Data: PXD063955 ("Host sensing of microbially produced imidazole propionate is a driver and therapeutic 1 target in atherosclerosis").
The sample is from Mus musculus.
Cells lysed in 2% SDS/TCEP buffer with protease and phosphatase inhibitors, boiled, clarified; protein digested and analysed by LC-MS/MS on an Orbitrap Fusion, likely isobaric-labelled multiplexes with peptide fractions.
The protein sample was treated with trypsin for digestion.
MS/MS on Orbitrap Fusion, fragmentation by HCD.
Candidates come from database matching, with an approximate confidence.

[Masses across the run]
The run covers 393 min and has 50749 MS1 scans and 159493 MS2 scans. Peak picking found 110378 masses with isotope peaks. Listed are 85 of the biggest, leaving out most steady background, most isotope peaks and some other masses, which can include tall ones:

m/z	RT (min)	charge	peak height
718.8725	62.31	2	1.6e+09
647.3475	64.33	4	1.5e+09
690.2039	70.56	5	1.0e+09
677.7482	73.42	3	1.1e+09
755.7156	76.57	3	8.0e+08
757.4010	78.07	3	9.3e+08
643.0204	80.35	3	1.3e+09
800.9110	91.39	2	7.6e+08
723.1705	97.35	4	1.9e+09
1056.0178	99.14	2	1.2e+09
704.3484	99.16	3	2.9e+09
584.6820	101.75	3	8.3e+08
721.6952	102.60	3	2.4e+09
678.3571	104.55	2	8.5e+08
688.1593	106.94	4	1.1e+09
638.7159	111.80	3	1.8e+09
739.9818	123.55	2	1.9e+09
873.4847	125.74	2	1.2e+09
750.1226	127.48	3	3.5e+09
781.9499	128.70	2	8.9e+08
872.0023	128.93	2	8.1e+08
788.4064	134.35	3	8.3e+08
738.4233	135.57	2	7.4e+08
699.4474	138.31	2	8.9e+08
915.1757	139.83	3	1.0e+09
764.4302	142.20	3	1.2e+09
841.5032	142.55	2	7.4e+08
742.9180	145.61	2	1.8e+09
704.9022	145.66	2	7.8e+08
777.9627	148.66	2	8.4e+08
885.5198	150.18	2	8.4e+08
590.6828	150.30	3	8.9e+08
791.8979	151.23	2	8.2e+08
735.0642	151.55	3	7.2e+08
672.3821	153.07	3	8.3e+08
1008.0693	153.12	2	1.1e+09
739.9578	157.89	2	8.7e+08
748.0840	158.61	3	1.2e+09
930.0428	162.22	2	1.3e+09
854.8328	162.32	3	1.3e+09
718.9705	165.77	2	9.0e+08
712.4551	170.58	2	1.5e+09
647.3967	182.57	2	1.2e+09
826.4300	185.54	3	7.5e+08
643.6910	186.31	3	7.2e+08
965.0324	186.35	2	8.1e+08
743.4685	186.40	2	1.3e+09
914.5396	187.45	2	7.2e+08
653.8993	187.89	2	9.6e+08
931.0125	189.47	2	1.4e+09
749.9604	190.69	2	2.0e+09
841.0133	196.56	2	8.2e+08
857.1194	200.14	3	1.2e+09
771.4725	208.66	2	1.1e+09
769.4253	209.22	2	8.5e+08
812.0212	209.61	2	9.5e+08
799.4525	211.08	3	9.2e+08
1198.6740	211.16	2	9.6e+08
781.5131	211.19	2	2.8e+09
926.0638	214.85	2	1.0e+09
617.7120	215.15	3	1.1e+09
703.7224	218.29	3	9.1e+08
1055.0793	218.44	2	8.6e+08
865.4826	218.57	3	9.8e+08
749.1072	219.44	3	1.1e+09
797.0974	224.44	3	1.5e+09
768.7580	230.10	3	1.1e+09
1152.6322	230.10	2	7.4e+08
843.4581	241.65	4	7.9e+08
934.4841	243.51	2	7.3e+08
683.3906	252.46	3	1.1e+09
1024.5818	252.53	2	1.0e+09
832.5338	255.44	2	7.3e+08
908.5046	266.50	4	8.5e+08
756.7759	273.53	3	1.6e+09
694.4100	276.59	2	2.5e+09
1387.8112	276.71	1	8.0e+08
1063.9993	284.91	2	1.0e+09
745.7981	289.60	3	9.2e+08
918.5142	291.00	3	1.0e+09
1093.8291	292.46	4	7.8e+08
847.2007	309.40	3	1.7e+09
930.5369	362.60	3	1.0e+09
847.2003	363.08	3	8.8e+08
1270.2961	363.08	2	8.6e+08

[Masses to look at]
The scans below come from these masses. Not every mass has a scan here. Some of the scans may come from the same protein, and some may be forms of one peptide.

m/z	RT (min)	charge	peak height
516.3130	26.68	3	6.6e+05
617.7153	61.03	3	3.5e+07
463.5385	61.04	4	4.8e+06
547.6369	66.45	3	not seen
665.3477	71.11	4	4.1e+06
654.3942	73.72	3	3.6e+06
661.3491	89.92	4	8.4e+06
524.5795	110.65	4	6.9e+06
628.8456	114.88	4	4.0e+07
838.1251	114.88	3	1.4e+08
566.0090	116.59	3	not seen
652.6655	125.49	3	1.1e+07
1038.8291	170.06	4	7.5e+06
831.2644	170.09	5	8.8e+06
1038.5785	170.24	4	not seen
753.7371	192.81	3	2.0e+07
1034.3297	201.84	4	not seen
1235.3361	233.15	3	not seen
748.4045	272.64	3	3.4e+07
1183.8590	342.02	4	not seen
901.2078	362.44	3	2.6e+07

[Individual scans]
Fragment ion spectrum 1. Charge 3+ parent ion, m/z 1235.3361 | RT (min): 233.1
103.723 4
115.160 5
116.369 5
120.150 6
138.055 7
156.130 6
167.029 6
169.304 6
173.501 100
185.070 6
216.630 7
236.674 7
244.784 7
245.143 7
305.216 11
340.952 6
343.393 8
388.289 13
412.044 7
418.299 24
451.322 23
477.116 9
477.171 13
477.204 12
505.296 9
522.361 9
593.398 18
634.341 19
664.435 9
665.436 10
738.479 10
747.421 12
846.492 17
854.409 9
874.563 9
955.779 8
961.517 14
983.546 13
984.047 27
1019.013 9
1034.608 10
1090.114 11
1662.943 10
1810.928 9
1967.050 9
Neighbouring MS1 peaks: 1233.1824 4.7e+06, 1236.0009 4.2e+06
Best match: [TMTpro]-AEEIVN[Deamidated]GMIEAAK[TMTpro]PVYTQDC[Carbamidomethyl]PLAAAK[TMTpro] picked at isotope +1
Estimated confidence: high, 90%
Protein: Alanine--tRNA ligase, cytoplasmic (Aars1, Q8BGQ7)
Assignments:
ion	m/z
b13²⁺ 13C	984.05
y1	451.32
b3	634.34
y3	593.40
b5	846.49
b6	961.52
b13²⁺	983.55
b4	747.42
whole tag	305.22
y4 13C	665.44
y7	1034.61
y2	522.36
b2	505.30
y6	874.56
y4	664.44

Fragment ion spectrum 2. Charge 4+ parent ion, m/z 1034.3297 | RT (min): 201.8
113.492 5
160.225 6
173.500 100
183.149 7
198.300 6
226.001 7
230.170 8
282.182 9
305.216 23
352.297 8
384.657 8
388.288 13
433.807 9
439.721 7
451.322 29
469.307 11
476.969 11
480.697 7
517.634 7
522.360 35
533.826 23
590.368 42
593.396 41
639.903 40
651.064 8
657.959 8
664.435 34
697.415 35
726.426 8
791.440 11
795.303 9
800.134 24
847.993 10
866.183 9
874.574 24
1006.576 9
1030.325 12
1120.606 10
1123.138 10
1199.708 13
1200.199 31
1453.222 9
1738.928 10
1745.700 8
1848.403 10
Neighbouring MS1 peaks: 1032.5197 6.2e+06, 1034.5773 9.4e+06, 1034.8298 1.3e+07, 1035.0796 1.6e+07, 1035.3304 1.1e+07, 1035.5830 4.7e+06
Best match: [TMTpro]-K[TMTpro]AEEIVNGMIEAAK[TMTpro]PVYTQDC[Carbamidomethyl]PLAAAK[TMTpro]
Estimated confidence: high, 90%
Protein: Alanine--tRNA ligase, cytoplasmic (Aars1, Q8BGQ7)
Assignments:
ion	m/z
b5²⁺	590.37
y3	593.40
b6²⁺	639.90
y2	522.36
y4	664.44
y1	451.32
y6	874.57
whole tag	305.22
b4²⁺	533.83
b3²⁺	469.31
internal-PLA	282.18

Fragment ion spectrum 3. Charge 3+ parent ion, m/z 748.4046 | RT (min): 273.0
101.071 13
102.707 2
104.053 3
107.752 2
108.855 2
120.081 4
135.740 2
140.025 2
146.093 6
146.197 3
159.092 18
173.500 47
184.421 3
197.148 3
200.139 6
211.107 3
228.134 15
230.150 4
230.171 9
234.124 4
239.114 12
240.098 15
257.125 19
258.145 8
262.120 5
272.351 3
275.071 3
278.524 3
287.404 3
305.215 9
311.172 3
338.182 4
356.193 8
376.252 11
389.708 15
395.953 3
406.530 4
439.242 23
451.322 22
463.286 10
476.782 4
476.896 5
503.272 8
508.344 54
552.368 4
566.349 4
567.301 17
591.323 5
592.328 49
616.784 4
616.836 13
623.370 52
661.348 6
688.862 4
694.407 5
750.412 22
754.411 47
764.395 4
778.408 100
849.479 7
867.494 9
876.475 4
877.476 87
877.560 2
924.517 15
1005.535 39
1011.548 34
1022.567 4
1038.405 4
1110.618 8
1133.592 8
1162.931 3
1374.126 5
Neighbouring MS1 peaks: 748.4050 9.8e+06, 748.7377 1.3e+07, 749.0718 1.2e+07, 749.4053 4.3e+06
Best match: [TMTpro]-ASEWVQQVSGLMDGK[TMTpro]
Estimated confidence: very high, 99%
Protein: Alanine--tRNA ligase, cytoplasmic (Aars1, Q8BGQ7)
Assignments:
ion	m/z
b4	778.41
b5	877.48
y2	508.34
y3	623.37
b3	592.33
y4	754.41
b6	1005.54
y7	1011.55
y1	451.32
a4	750.41
internal-QQ	257.13
imm W	159.09
internal-VQ	228.13
y6	924.52
imm Q	101.07
b1	376.25
b2	463.29
y5	867.49
whole tag	305.22
internal-SGL	258.15
internal-VQQ	356.19
b7	1133.59
y8	1110.62
y5-H2O	849.48
internal-VQ-CO	200.14
imm M	104.05

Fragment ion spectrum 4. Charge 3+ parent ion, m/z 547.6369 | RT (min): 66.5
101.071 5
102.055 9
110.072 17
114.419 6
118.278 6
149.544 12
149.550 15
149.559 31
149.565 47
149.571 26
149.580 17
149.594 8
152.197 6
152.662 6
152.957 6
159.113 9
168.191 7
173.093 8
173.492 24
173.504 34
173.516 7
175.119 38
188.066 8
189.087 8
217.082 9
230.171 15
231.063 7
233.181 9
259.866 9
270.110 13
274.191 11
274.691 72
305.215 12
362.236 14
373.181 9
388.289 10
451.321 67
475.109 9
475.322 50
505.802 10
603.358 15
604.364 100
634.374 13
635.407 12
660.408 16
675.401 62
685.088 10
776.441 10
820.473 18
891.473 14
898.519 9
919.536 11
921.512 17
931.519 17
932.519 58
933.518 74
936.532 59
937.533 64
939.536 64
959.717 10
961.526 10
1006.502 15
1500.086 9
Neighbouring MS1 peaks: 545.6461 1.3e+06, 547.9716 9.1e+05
Best match: [TMTpro]-GLEATDDSPK[TMTpro]
Estimated confidence: very high, 99%
Protein: Alanine--tRNA ligase, cytoplasmic (Aars1, Q8BGQ7)
Assignments:
ion	m/z
b3	604.36
y2²⁺	274.69
y1	451.32
b4	675.40
b2	475.32
b7	1006.50
b6	891.47
b1	362.24
whole tag	305.22
y3	635.41
imm E	102.06

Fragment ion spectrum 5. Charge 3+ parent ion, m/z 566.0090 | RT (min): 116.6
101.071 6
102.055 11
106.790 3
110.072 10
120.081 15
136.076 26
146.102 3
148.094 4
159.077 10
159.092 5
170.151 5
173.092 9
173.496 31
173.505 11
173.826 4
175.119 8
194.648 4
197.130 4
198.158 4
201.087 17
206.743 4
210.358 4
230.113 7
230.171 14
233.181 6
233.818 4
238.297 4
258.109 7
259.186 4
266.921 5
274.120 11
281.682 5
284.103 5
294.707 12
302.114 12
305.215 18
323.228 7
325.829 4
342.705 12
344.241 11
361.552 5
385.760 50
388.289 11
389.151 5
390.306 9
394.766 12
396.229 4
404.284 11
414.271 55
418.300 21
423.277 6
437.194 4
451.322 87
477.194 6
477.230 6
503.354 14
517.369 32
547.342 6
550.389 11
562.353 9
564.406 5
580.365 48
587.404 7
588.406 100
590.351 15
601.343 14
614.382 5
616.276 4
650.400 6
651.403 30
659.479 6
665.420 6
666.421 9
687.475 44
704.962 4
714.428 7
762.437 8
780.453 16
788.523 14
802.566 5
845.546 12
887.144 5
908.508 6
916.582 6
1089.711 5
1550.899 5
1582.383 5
Best match: [TMTpro]-IVAVTGAEAQ[Deamidated]K[TMTpro]
Estimated confidence: very high, 99%
Protein: Alanine--tRNA ligase, cytoplasmic (Aars1, Q8BGQ7)
Assignments:
ion	m/z
b3	588.41
y1	451.32
y2	580.37
b4	687.48
b2	517.37
y3	651.40
b1	418.30
whole tag	305.22
y4	780.45
b5	788.52
b6	845.55
imm E	102.06
a1	390.31
y2-H2O	562.35
y4-H2O	762.44
internal-GAE	258.11
internal-TGA	230.11
a4	659.48
b7	916.58
y6	908.51

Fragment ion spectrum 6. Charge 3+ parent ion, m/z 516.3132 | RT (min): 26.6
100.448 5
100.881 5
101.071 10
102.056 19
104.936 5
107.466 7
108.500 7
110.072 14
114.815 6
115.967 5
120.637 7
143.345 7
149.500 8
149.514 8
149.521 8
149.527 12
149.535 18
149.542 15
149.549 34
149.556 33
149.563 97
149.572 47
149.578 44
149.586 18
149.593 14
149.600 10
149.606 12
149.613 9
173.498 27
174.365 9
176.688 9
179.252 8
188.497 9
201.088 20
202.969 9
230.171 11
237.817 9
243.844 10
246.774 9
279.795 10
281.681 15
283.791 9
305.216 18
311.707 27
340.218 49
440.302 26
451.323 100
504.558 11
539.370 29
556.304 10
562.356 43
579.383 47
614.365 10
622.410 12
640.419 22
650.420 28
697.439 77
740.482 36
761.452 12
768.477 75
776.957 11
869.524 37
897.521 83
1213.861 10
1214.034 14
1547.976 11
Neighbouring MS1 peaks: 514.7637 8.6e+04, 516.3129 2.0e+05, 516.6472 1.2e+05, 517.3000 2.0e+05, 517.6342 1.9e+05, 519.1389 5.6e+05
Best match: RIVAVTGAEAQK[TMTpro]
Estimated confidence: very high, 99%
Protein: Alanine--tRNA ligase, cytoplasmic (Aars1, Q8BGQ7)
Assignments:
ion	m/z
y1	451.32
b9	897.52
b7	697.44
b8	768.48
b7-H2O²⁺	340.22
y2	579.38
y2-NH3	562.36
a9	869.52
a8	740.48
b5	539.37
y3	650.42
b6-H2O²⁺	311.71
b4	440.30
b6	640.42
internal-AE	201.09
imm E	102.06
whole tag	305.22
y2-NH3²⁺	281.68
b6-H2O	622.41
y4-H2O	761.45
imm Q	101.07

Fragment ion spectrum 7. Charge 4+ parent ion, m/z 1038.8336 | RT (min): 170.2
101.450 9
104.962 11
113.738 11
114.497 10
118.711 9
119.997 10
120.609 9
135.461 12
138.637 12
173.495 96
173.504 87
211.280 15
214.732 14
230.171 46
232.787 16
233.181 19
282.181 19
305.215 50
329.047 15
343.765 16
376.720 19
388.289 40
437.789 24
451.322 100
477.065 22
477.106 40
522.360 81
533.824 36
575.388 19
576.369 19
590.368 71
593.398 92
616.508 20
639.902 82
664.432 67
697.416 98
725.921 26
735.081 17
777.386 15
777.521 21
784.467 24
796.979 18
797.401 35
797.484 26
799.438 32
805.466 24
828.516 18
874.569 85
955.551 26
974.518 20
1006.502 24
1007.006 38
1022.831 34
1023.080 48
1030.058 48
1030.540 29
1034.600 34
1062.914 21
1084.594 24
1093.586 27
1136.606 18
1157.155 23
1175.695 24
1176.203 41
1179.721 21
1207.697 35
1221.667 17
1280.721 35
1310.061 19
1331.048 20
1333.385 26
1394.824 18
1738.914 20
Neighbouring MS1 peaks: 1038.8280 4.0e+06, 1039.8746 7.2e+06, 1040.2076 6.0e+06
Best match: [TMTpro]-K[TMTpro]AEEIVN[Deamidated]GM[Oxidation]IEAAK[TMTpro]PVYTQDC[Carbamidomethyl]PLAAAK[TMTpro] picked at isotope +1
Estimated confidence: high, 90%
Protein: Alanine--tRNA ligase, cytoplasmic (Aars1, Q8BGQ7)
Assignments:
ion	m/z
y1	451.32
b7²⁺	697.42
y3	593.40
y6	874.57
b6²⁺	639.90
y2	522.36
b5²⁺	590.37
y4	664.43
whole tag	305.22
b4²⁺	533.82
b14²⁺	1207.70
y7	1034.60
b9²⁺	799.44
b8²⁺	725.92
y6²⁺	437.79
b14³⁺	805.47
b5	1179.72
y5	777.52
internal-PLA	282.18
y3-H2O	575.39
y3-NH3	576.37

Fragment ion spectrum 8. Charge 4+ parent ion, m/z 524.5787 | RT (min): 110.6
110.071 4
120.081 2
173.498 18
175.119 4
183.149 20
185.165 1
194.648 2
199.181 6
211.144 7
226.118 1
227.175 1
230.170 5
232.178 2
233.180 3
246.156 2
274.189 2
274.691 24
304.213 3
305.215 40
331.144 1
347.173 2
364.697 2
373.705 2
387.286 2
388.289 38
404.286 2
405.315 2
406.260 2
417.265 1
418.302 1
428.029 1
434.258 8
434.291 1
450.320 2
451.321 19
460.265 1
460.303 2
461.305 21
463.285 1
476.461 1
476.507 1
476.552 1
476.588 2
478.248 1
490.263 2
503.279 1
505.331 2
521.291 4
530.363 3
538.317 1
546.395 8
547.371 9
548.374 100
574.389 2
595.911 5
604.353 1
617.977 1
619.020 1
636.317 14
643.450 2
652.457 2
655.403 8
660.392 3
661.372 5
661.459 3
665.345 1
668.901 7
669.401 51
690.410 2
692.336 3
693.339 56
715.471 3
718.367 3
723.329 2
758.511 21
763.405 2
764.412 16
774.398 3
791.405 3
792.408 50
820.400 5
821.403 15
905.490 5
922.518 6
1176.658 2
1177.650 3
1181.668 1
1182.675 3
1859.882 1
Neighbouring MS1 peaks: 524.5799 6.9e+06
Best match: [TMTpro]-ESDGVLK[TMTpro]PLPK[TMTpro]
Estimated confidence: very high, 99%
Protein: Alanine--tRNA ligase, cytoplasmic (Aars1, Q8BGQ7)
Assignments:
ion	m/z
y2	548.37
b4	693.34
b7²⁺	669.40
b5	792.41
whole tag	305.22
y2²⁺	274.69
y4	758.51
internal-PL-CO	183.15
y1	451.32
a5	764.41
b3	636.32
b1	434.26
internal-LK[TMTpro]	546.40
internal-PL	211.14
y5²⁺	595.91
b6	905.49
b2	521.29
y3	661.46
b5-H2O	774.40
y2-H2O	530.36
b7-H2O²⁺	660.39
y6²⁺	652.46
y3-H2O	643.45
a1	406.26
b2-H2O	503.28
a4	665.35
y1-NH3	434.29

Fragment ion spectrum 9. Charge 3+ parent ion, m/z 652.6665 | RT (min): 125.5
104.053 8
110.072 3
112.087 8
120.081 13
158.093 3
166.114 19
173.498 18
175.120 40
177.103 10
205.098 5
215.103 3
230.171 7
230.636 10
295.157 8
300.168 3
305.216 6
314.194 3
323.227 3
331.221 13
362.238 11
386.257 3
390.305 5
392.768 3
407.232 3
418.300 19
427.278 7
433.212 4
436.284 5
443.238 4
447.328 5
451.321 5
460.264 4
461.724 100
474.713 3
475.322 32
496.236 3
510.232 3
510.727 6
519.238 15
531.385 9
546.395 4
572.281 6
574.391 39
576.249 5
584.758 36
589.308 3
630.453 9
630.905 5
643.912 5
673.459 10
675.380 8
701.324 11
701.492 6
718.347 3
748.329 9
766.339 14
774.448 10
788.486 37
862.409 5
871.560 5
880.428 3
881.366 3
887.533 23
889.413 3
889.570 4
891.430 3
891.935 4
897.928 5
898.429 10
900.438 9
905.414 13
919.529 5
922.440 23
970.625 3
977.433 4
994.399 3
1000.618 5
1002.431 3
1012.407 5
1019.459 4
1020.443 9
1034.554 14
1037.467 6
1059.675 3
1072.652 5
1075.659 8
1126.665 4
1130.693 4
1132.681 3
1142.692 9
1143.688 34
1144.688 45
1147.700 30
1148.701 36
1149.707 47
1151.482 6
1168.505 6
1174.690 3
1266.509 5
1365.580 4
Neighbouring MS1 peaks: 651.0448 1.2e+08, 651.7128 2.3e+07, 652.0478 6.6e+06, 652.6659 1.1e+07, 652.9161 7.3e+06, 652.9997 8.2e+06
Best match: [TMTpro]-GLVVDMN[Deamidated]GFEEERR
Estimated confidence: very high, 99%
Protein: Alanine--tRNA ligase, cytoplasmic (Aars1, Q8BGQ7)
Assignments:
ion	m/z
y7²⁺	461.72
y1	175.12
b3	574.39
b5	788.49
y9²⁺	584.76
b2	475.32
y7	922.44
y2²⁺	166.11
y8²⁺	519.24
b7	1034.55
y7-NH3	905.41
imm F	120.08
y2	331.22
y5-NH3	701.32
b1	362.24
b4	673.46
y3²⁺	230.64
internal-GF-CO	177.10
y8-NH3	1020.44
y4²⁺	295.16
imm R-NH3	112.09
imm M	104.05
y4-NH3	572.28
y8	1037.47
whole tag	305.22
y9-NH3	1151.48
y8-NH3²⁺	510.73
y9	1168.51
y9-NH3²⁺	576.25
y10-NH3	1266.51
internal-GF	205.10
a2	447.33
b6	919.53
y6²⁺	433.21
a3	546.40
y11-NH3	1365.58
y3-NH3	443.24
y8-H2O	1019.46
y3	460.26
y4	589.31
y8-H2O²⁺	510.23
internal-VD	215.10
y1-NH3	158.09
y5	718.35
y2-NH3	314.19

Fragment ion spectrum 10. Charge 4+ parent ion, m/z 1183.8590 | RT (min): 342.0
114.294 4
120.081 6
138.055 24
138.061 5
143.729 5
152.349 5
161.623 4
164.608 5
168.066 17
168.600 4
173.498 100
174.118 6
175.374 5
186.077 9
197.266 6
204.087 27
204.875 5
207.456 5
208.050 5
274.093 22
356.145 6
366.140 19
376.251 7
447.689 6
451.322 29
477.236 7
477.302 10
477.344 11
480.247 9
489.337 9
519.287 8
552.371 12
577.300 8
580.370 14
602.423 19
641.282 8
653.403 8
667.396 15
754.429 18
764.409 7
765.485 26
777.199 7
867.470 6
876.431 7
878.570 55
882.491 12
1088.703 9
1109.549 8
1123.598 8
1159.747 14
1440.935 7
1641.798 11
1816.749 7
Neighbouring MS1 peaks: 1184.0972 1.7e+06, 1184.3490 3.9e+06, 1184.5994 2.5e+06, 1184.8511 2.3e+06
Best match: [TMTpro]-ALLYLPIAPEVEDPEENPYGPPPDAVPSSLMDEGASSEK[TMTpro]
Estimated confidence: high, 90%
Protein: Retinoblastoma-binding protein 5 (Rbbp5, Q8BX09)
Assignments:
ion	m/z
b5	878.57
y1	451.32
b4	765.49
b3	602.42
y4	754.43
y3	667.40
b8	1159.75
y2	580.37
y6	882.49
y13	1641.80
b2	489.34
b7	1088.70
internal-PPDAV	480.25
y19²⁺	1109.55
internal-PPPDAV	577.30
b1	376.25
internal-PEE	356.15

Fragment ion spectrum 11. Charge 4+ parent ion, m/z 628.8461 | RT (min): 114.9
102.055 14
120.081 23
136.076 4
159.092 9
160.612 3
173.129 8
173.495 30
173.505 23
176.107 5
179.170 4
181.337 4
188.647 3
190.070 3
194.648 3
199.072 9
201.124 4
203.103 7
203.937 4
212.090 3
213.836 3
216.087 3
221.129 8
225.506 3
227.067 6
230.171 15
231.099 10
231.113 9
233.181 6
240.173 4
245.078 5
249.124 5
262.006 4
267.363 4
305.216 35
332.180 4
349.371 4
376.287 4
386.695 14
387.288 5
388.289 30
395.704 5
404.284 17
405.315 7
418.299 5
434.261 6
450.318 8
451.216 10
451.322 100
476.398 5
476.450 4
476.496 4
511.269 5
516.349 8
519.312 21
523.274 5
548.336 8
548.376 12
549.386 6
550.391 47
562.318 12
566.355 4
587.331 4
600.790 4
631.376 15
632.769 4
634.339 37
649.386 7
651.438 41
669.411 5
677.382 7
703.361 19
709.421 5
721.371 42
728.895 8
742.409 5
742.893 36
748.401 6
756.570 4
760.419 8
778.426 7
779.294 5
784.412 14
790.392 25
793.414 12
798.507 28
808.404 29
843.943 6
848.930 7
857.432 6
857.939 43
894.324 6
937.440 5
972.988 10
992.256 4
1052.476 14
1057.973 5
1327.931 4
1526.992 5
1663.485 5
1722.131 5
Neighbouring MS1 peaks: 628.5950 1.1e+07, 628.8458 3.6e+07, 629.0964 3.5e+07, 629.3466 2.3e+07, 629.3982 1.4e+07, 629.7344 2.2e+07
Best match: [TMTpro]-VDDSSEDK[TMTpro]TEFTVK[TMTpro]
Estimated confidence: very high, 99%
Protein: Alanine--tRNA ligase, cytoplasmic (Aars1, Q8BGQ7)
Assignments:
ion	m/z
y1	451.32
y2	550.39
b10²⁺	857.94
b4	721.37
y3	651.44
b3	634.34
b8²⁺	742.89
whole tag	305.22
b5	808.40
y4	798.51
b5-H2O	790.39
imm F	120.08
b2	519.31
b4-H2O	703.36
b1	404.28
internal-DK[TMTpro]T-H2O	631.38
imm E	102.06
b9-H2O²⁺	784.41
b7	1052.48
b9²⁺	793.41
internal-TE	231.10
b12-H2O²⁺	972.99
internal-FT-H2O	231.11
internal-DK[TMTpro]	548.34
internal-TV-CO	173.13
internal-FT-CO	221.13
internal-EDK[TMTpro]T	778.43
internal-TE-CO	203.10
internal-DK[TMTpro]T	649.39
b10-H2O²⁺	848.93
internal-EDK[TMTpro]	677.38
internal-ED-H2O	227.07
internal-ED	245.08
internal-FT	249.12
b6	937.44
internal-TV	201.12
a1	376.29

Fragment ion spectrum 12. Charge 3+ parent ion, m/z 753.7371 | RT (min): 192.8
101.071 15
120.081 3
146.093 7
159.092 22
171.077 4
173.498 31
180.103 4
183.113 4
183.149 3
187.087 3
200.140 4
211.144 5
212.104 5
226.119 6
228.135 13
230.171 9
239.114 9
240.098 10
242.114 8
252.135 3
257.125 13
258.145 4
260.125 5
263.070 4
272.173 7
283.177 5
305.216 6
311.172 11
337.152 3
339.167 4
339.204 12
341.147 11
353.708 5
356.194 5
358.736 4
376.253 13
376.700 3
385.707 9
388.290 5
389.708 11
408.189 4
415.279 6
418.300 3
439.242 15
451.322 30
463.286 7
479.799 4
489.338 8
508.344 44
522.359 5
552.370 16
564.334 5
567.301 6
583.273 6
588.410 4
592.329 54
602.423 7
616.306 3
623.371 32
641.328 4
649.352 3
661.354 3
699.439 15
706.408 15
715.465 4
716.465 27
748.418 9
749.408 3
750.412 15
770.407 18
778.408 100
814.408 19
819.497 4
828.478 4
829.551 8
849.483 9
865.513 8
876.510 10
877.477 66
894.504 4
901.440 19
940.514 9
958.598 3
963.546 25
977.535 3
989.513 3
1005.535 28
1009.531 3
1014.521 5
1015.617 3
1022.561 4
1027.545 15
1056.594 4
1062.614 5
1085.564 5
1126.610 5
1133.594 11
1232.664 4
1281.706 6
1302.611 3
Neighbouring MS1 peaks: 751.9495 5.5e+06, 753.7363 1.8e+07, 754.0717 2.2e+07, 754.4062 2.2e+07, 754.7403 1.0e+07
Compared with scan 3, the neutral mass is about 16.00 Da heavier. The peaks in common include that scan's b3, b4, b5, b6, b7, y1, y2 and y3. Moved by the same mass: that scan's y4 to 770.41, y6 to 940.51, y7 to 1027.55, y8 to 1126.61.
Best match: [TMTpro]-ASEWVQQVSGLM[Oxidation]DGK[TMTpro]
Estimated confidence: very high, 99%
Protein: Alanine--tRNA ligase, cytoplasmic (Aars1, Q8BGQ7)
Assignments:
ion	m/z
b4	778.41
b5	877.48
b3	592.33
y2	508.34
y3	623.37
y1	451.32
b6	1005.54
y7-CH4SO	963.55
imm W	159.09
y4	770.41
y4-CH4SO	706.41
imm Q	101.07
a4	750.41
y7	1027.55
b1	376.25
internal-QQ	257.13
internal-VQ	228.14
b7	1133.59
y6-CH4SO	876.51
y4²⁺	385.71
a5	849.48
y6	940.51
b2	463.29
whole tag	305.22
y8-CH4SO	1062.61
internal-VQQ	356.19
y8	1126.61
a3	564.33
y4-CH4SO²⁺	353.71
internal-SGL	258.15
y5-CH4SO	819.50
b8	1232.66
internal-VQ-CO	200.14
internal-M[Oxidation]D	263.07
y4-H2O²⁺	376.70
y7-H2O	1009.53
a6	977.54

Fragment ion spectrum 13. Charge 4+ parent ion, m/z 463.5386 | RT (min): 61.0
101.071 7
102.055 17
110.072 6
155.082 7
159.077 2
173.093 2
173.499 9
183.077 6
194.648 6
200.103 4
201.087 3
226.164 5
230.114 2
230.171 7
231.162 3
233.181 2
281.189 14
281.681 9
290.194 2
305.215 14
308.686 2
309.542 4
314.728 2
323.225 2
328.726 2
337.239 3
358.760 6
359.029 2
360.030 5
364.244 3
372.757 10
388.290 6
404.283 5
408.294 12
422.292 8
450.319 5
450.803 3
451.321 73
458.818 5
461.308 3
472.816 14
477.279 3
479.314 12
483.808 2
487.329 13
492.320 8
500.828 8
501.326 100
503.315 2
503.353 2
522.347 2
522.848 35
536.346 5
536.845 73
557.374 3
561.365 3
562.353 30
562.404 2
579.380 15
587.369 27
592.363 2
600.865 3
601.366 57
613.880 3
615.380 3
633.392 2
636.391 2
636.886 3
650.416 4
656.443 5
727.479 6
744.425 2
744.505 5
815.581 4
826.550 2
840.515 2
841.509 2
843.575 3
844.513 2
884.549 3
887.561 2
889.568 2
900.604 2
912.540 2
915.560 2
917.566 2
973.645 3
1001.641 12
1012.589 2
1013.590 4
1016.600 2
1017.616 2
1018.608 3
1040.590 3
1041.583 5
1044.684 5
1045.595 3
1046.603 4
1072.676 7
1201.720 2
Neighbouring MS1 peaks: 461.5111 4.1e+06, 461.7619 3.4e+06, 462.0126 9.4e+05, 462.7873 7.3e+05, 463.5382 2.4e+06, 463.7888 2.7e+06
Compared with scan 6, the neutral mass is about 304.21 Da heavier. The peaks in common include that scan's y1, y2 and y3. Shifted by that mass: scan 6's b4 to 744.51, b5 to 843.58, b7 to 1001.64, b8 to 1072.68, b9 to 1201.72.
Best match: [TMTpro]-RIVAVTGAEAQK[TMTpro]
Estimated confidence: very high, 99%
Protein: Alanine--tRNA ligase, cytoplasmic (Aars1, Q8BGQ7)
Assignments:
ion	m/z
b7²⁺	501.33
b8²⁺	536.85
y1	451.32
b9²⁺	601.37
y2-NH3	562.35
imm E	102.06
y2	579.38
b6²⁺	472.82
whole tag	305.22
b7	1001.64
b4²⁺	372.76
y2-NH3²⁺	281.68
b5²⁺	422.29
b7-H2O²⁺	492.32
imm Q	101.07
b8	1072.68
internal-AE-H2O	183.08
b4-NH3	727.48
b3-NH3	656.44
a8	1044.68
y1²⁺	226.16
b4	744.51
y3	650.42
a5	815.58
internal-AQ	200.10
b4-NH3²⁺	364.24
b10²⁺	636.89
b5	843.58
b2-NH3	557.37
b3²⁺	337.24
internal-AE	201.09
b1²⁺	231.16
a7	973.65
b9	1201.72
b5-NH3	826.55
b9-H2O²⁺	592.36
b3-NH3²⁺	328.73
internal-TG	159.08
internal-AE-CO	173.09
y3-NH3	633.39
internal-TGA	230.11
y2²⁺	290.19

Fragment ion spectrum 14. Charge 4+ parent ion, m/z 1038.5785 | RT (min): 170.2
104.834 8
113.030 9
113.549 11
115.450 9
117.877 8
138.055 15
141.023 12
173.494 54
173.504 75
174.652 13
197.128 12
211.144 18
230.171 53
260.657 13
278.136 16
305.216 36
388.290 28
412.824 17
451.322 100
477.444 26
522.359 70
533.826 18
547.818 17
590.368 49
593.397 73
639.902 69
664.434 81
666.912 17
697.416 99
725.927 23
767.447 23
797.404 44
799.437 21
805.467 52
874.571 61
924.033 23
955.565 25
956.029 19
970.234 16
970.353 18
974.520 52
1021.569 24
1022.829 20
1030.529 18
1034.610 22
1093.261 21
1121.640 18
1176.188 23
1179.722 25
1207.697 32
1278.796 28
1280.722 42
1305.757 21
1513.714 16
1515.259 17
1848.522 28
Against scan 2, this peptide measures about 17.00 Da heavier. Recurring here: that scan's b4²⁺, b5²⁺, b6²⁺, y1, y2, y3, y4 and y6.
Best match: [TMTpro]-K[TMTpro]AEEIVN[Deamidated]GM[Oxidation]IEAAK[TMTpro]PVYTQDC[Carbamidomethyl]PLAAAK[TMTpro]
Estimated confidence: very high, 99%
Protein: Alanine--tRNA ligase, cytoplasmic (Aars1, Q8BGQ7)
Assignments:
ion	m/z
y1	451.32
b7²⁺	697.42
y4	664.43
y3	593.40
y2	522.36
b6²⁺	639.90
y6	874.57
b14³⁺	805.47
b5²⁺	590.37
whole tag	305.22
b14²⁺	1207.70
b6	1278.80
b5	1179.72
b8²⁺	725.93
y7	1034.61
b21³⁺	1093.26
b16²⁺	1305.76
b9²⁺	799.44
b12²⁺	956.03
b4²⁺	533.83
internal-PL	211.14
internal-PV	197.13

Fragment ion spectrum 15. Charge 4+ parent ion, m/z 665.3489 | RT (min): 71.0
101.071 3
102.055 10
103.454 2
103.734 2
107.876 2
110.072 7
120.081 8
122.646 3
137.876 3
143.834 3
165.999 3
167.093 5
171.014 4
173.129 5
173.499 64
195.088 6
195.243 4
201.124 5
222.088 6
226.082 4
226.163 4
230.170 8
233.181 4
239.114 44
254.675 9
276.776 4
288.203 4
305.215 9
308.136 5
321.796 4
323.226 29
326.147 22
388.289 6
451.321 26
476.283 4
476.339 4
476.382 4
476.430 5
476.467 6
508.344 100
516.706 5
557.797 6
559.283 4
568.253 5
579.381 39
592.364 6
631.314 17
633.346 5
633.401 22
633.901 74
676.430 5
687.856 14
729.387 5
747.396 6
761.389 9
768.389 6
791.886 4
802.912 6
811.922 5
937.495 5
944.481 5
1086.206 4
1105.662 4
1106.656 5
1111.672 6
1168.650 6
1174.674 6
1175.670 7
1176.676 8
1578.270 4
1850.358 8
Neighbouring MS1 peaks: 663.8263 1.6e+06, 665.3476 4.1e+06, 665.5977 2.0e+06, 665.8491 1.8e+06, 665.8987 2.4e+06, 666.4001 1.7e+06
Best match: [TMTpro]-THSPQTSAM[Oxidation]LFTVDNEAGK[TMTpro]
Estimated confidence: very high, 99%
Protein: Alanine--tRNA ligase, cytoplasmic (Aars1, Q8BGQ7)
Assignments:
ion	m/z
y2	508.34
y3	579.38
y1	451.32
b9²⁺	631.31
b10²⁺	687.86
imm E	102.06
y2²⁺	254.68
b11²⁺	761.39
whole tag	305.22
imm F	120.08
imm H	110.07
b12-H2O²⁺	802.91
b8²⁺	557.80
b12²⁺	811.92
y6	937.50
y1²⁺	226.16
imm Q	101.07

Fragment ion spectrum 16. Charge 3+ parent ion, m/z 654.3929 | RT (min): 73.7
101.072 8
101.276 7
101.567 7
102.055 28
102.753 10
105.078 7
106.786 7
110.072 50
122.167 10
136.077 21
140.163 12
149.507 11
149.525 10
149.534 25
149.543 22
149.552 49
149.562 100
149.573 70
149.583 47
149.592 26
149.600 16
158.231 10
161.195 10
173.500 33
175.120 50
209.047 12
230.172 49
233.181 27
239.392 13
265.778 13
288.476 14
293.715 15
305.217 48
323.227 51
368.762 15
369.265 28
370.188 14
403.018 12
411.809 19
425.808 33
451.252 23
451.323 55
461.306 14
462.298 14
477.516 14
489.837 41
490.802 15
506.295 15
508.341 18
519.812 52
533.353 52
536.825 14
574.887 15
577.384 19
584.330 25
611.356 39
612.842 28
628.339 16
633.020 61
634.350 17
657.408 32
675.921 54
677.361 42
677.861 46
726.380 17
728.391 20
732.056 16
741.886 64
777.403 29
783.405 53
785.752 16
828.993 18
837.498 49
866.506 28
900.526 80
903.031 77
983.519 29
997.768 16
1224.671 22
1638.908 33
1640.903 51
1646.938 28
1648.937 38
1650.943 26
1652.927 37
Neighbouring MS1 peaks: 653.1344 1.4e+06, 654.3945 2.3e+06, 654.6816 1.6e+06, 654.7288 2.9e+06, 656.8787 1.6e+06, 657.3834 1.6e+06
Best match: [TMTpro]-K[TMTpro]IQSLGDC[Carbamidomethyl]K[TMTpro]
Estimated confidence: very high, 99%
Protein: Alanine--tRNA ligase, cytoplasmic (Aars1, Q8BGQ7)
Assignments:
ion	m/z
y1	451.32
b7²⁺	675.92
y4	783.41
b4²⁺	533.35
whole tag	305.22
b3²⁺	489.84
y2	611.36
b2²⁺	425.81
y6	983.52
b1²⁺	369.27
y8²⁺	612.84
y8	1224.67
y3	726.38
imm Q	101.07

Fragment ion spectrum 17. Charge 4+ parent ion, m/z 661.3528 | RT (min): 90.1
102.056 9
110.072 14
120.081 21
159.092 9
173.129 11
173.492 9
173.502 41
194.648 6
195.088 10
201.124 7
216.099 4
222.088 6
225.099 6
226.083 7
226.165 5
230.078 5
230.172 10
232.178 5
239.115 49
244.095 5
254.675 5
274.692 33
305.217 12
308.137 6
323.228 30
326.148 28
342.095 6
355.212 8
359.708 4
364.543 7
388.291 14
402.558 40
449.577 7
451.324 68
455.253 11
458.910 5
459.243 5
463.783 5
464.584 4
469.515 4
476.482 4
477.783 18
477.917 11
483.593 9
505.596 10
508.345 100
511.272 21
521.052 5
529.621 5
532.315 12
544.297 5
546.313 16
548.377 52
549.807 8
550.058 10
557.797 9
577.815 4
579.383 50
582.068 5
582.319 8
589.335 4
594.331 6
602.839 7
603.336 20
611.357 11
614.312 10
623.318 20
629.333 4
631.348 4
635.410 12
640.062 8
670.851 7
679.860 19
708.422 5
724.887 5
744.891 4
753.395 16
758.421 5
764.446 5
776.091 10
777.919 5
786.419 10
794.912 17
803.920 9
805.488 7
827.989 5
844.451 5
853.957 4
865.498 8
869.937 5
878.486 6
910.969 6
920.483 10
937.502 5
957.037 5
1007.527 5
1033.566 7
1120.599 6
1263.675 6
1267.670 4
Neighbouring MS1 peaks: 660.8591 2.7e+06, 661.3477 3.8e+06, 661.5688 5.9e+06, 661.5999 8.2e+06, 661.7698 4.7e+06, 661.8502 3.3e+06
Compared with scan 15, the neutral mass is about 15.98 Da lighter. The peaks in common include that scan's b8²⁺, y1, y1²⁺, y2, y2²⁺, y3 and y6. Moved by the same mass, divided by the ion's charge: that scan's b9²⁺ to 623.32, b10²⁺ to 679.86, b11²⁺ to 753.40, b12²⁺ to 803.92.
Best match: [TMTpro]-THSPQTSAMLFTVDNEAGK[TMTpro]
Estimated confidence: high, 90%
Protein: Alanine--tRNA ligase, cytoplasmic (Aars1, Q8BGQ7)
Assignments:
ion	m/z
y2	508.35
y1	451.32
y3	579.38
imm F	120.08
b9²⁺	623.32
b10²⁺	679.86
b12-H2O²⁺	794.91
b11²⁺	753.40
imm H	110.07
whole tag	305.22
b9-H2O²⁺	614.31
b8²⁺	557.80
imm E	102.06
b12²⁺	803.92
b10-H2O²⁺	670.85
b14²⁺	910.97
b13-H2O²⁺	844.45
y2²⁺	254.68
y1²⁺	226.17
y4	708.42
y6	937.50

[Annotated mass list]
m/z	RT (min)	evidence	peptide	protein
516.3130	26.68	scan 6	RIVAVTGAEAQK[TMTpro]	Aars1
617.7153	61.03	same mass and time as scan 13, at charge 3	[TMTpro]-RIVAVTGAEAQK[TMTpro]	Aars1
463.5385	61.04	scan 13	[TMTpro]-RIVAVTGAEAQK[TMTpro]	Aars1
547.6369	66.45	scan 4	[TMTpro]-GLEATDDSPK[TMTpro]	Aars1
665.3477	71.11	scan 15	[TMTpro]-THSPQTSAM[Oxidation]LFTVDNEAGK[TMTpro]	Aars1
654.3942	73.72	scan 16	[TMTpro]-K[TMTpro]IQSLGDC[Carbamidomethyl]K[TMTpro]	Aars1
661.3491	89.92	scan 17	[TMTpro]-THSPQTSAMLFTVDNEAGK[TMTpro]	Aars1
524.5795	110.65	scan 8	[TMTpro]-ESDGVLK[TMTpro]PLPK[TMTpro]	Aars1
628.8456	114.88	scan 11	[TMTpro]-VDDSSEDK[TMTpro]TEFTVK[TMTpro]	Aars1
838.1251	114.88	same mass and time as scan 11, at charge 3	[TMTpro]-VDDSSEDK[TMTpro]TEFTVK[TMTpro]	Aars1
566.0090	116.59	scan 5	[TMTpro]-IVAVTGAEAQ[Deamidated]K[TMTpro]	Aars1
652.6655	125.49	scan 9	[TMTpro]-GLVVDMN[Deamidated]GFEEERR	Aars1
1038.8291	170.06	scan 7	[TMTpro]-K[TMTpro]AEEIVN[Deamidated]GM[Oxidation]IEAAK[TMTpro]PVYTQDC[Carbamidomethyl]PLAAAK[TMTpro] picked at isotope +1	Aars1
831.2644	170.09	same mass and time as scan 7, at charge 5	[TMTpro]-K[TMTpro]AEEIVN[Deamidated]GM[Oxidation]IEAAK[TMTpro]PVYTQDC[Carbamidomethyl]PLAAAK[TMTpro] picked at isotope +1	Aars1
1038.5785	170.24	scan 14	[TMTpro]-K[TMTpro]AEEIVN[Deamidated]GM[Oxidation]IEAAK[TMTpro]PVYTQDC[Carbamidomethyl]PLAAAK[TMTpro]	Aars1
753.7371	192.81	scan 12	[TMTpro]-ASEWVQQVSGLM[Oxidation]DGK[TMTpro]	Aars1
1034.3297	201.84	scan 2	[TMTpro]-K[TMTpro]AEEIVNGMIEAAK[TMTpro]PVYTQDC[Carbamidomethyl]PLAAAK[TMTpro]	Aars1
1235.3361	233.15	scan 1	[TMTpro]-AEEIVN[Deamidated]GMIEAAK[TMTpro]PVYTQDC[Carbamidomethyl]PLAAAK[TMTpro] picked at isotope +1	Aars1
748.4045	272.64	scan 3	[TMTpro]-ASEWVQQVSGLMDGK[TMTpro]	Aars1
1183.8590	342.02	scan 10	[TMTpro]-ALLYLPIAPEVEDPEENPYGPPPDAVPSSLMDEGASSEK[TMTpro]	Rbbp5
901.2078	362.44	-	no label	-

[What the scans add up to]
- Scans 1, 2, 3, 4, 5, 6, 7, 8, 9, 11, 12, 13, 14, 15, 16 and 17: 11 peptides of Alanine--tRNA ligase, cytoplasmic (Aars1, Q8BGQ7). These scans cover residues 225-235, 396-404, 433-446, 477-486, 551-564, 651-677, 751-762, 880-898 and 916-930 of its 968 residues.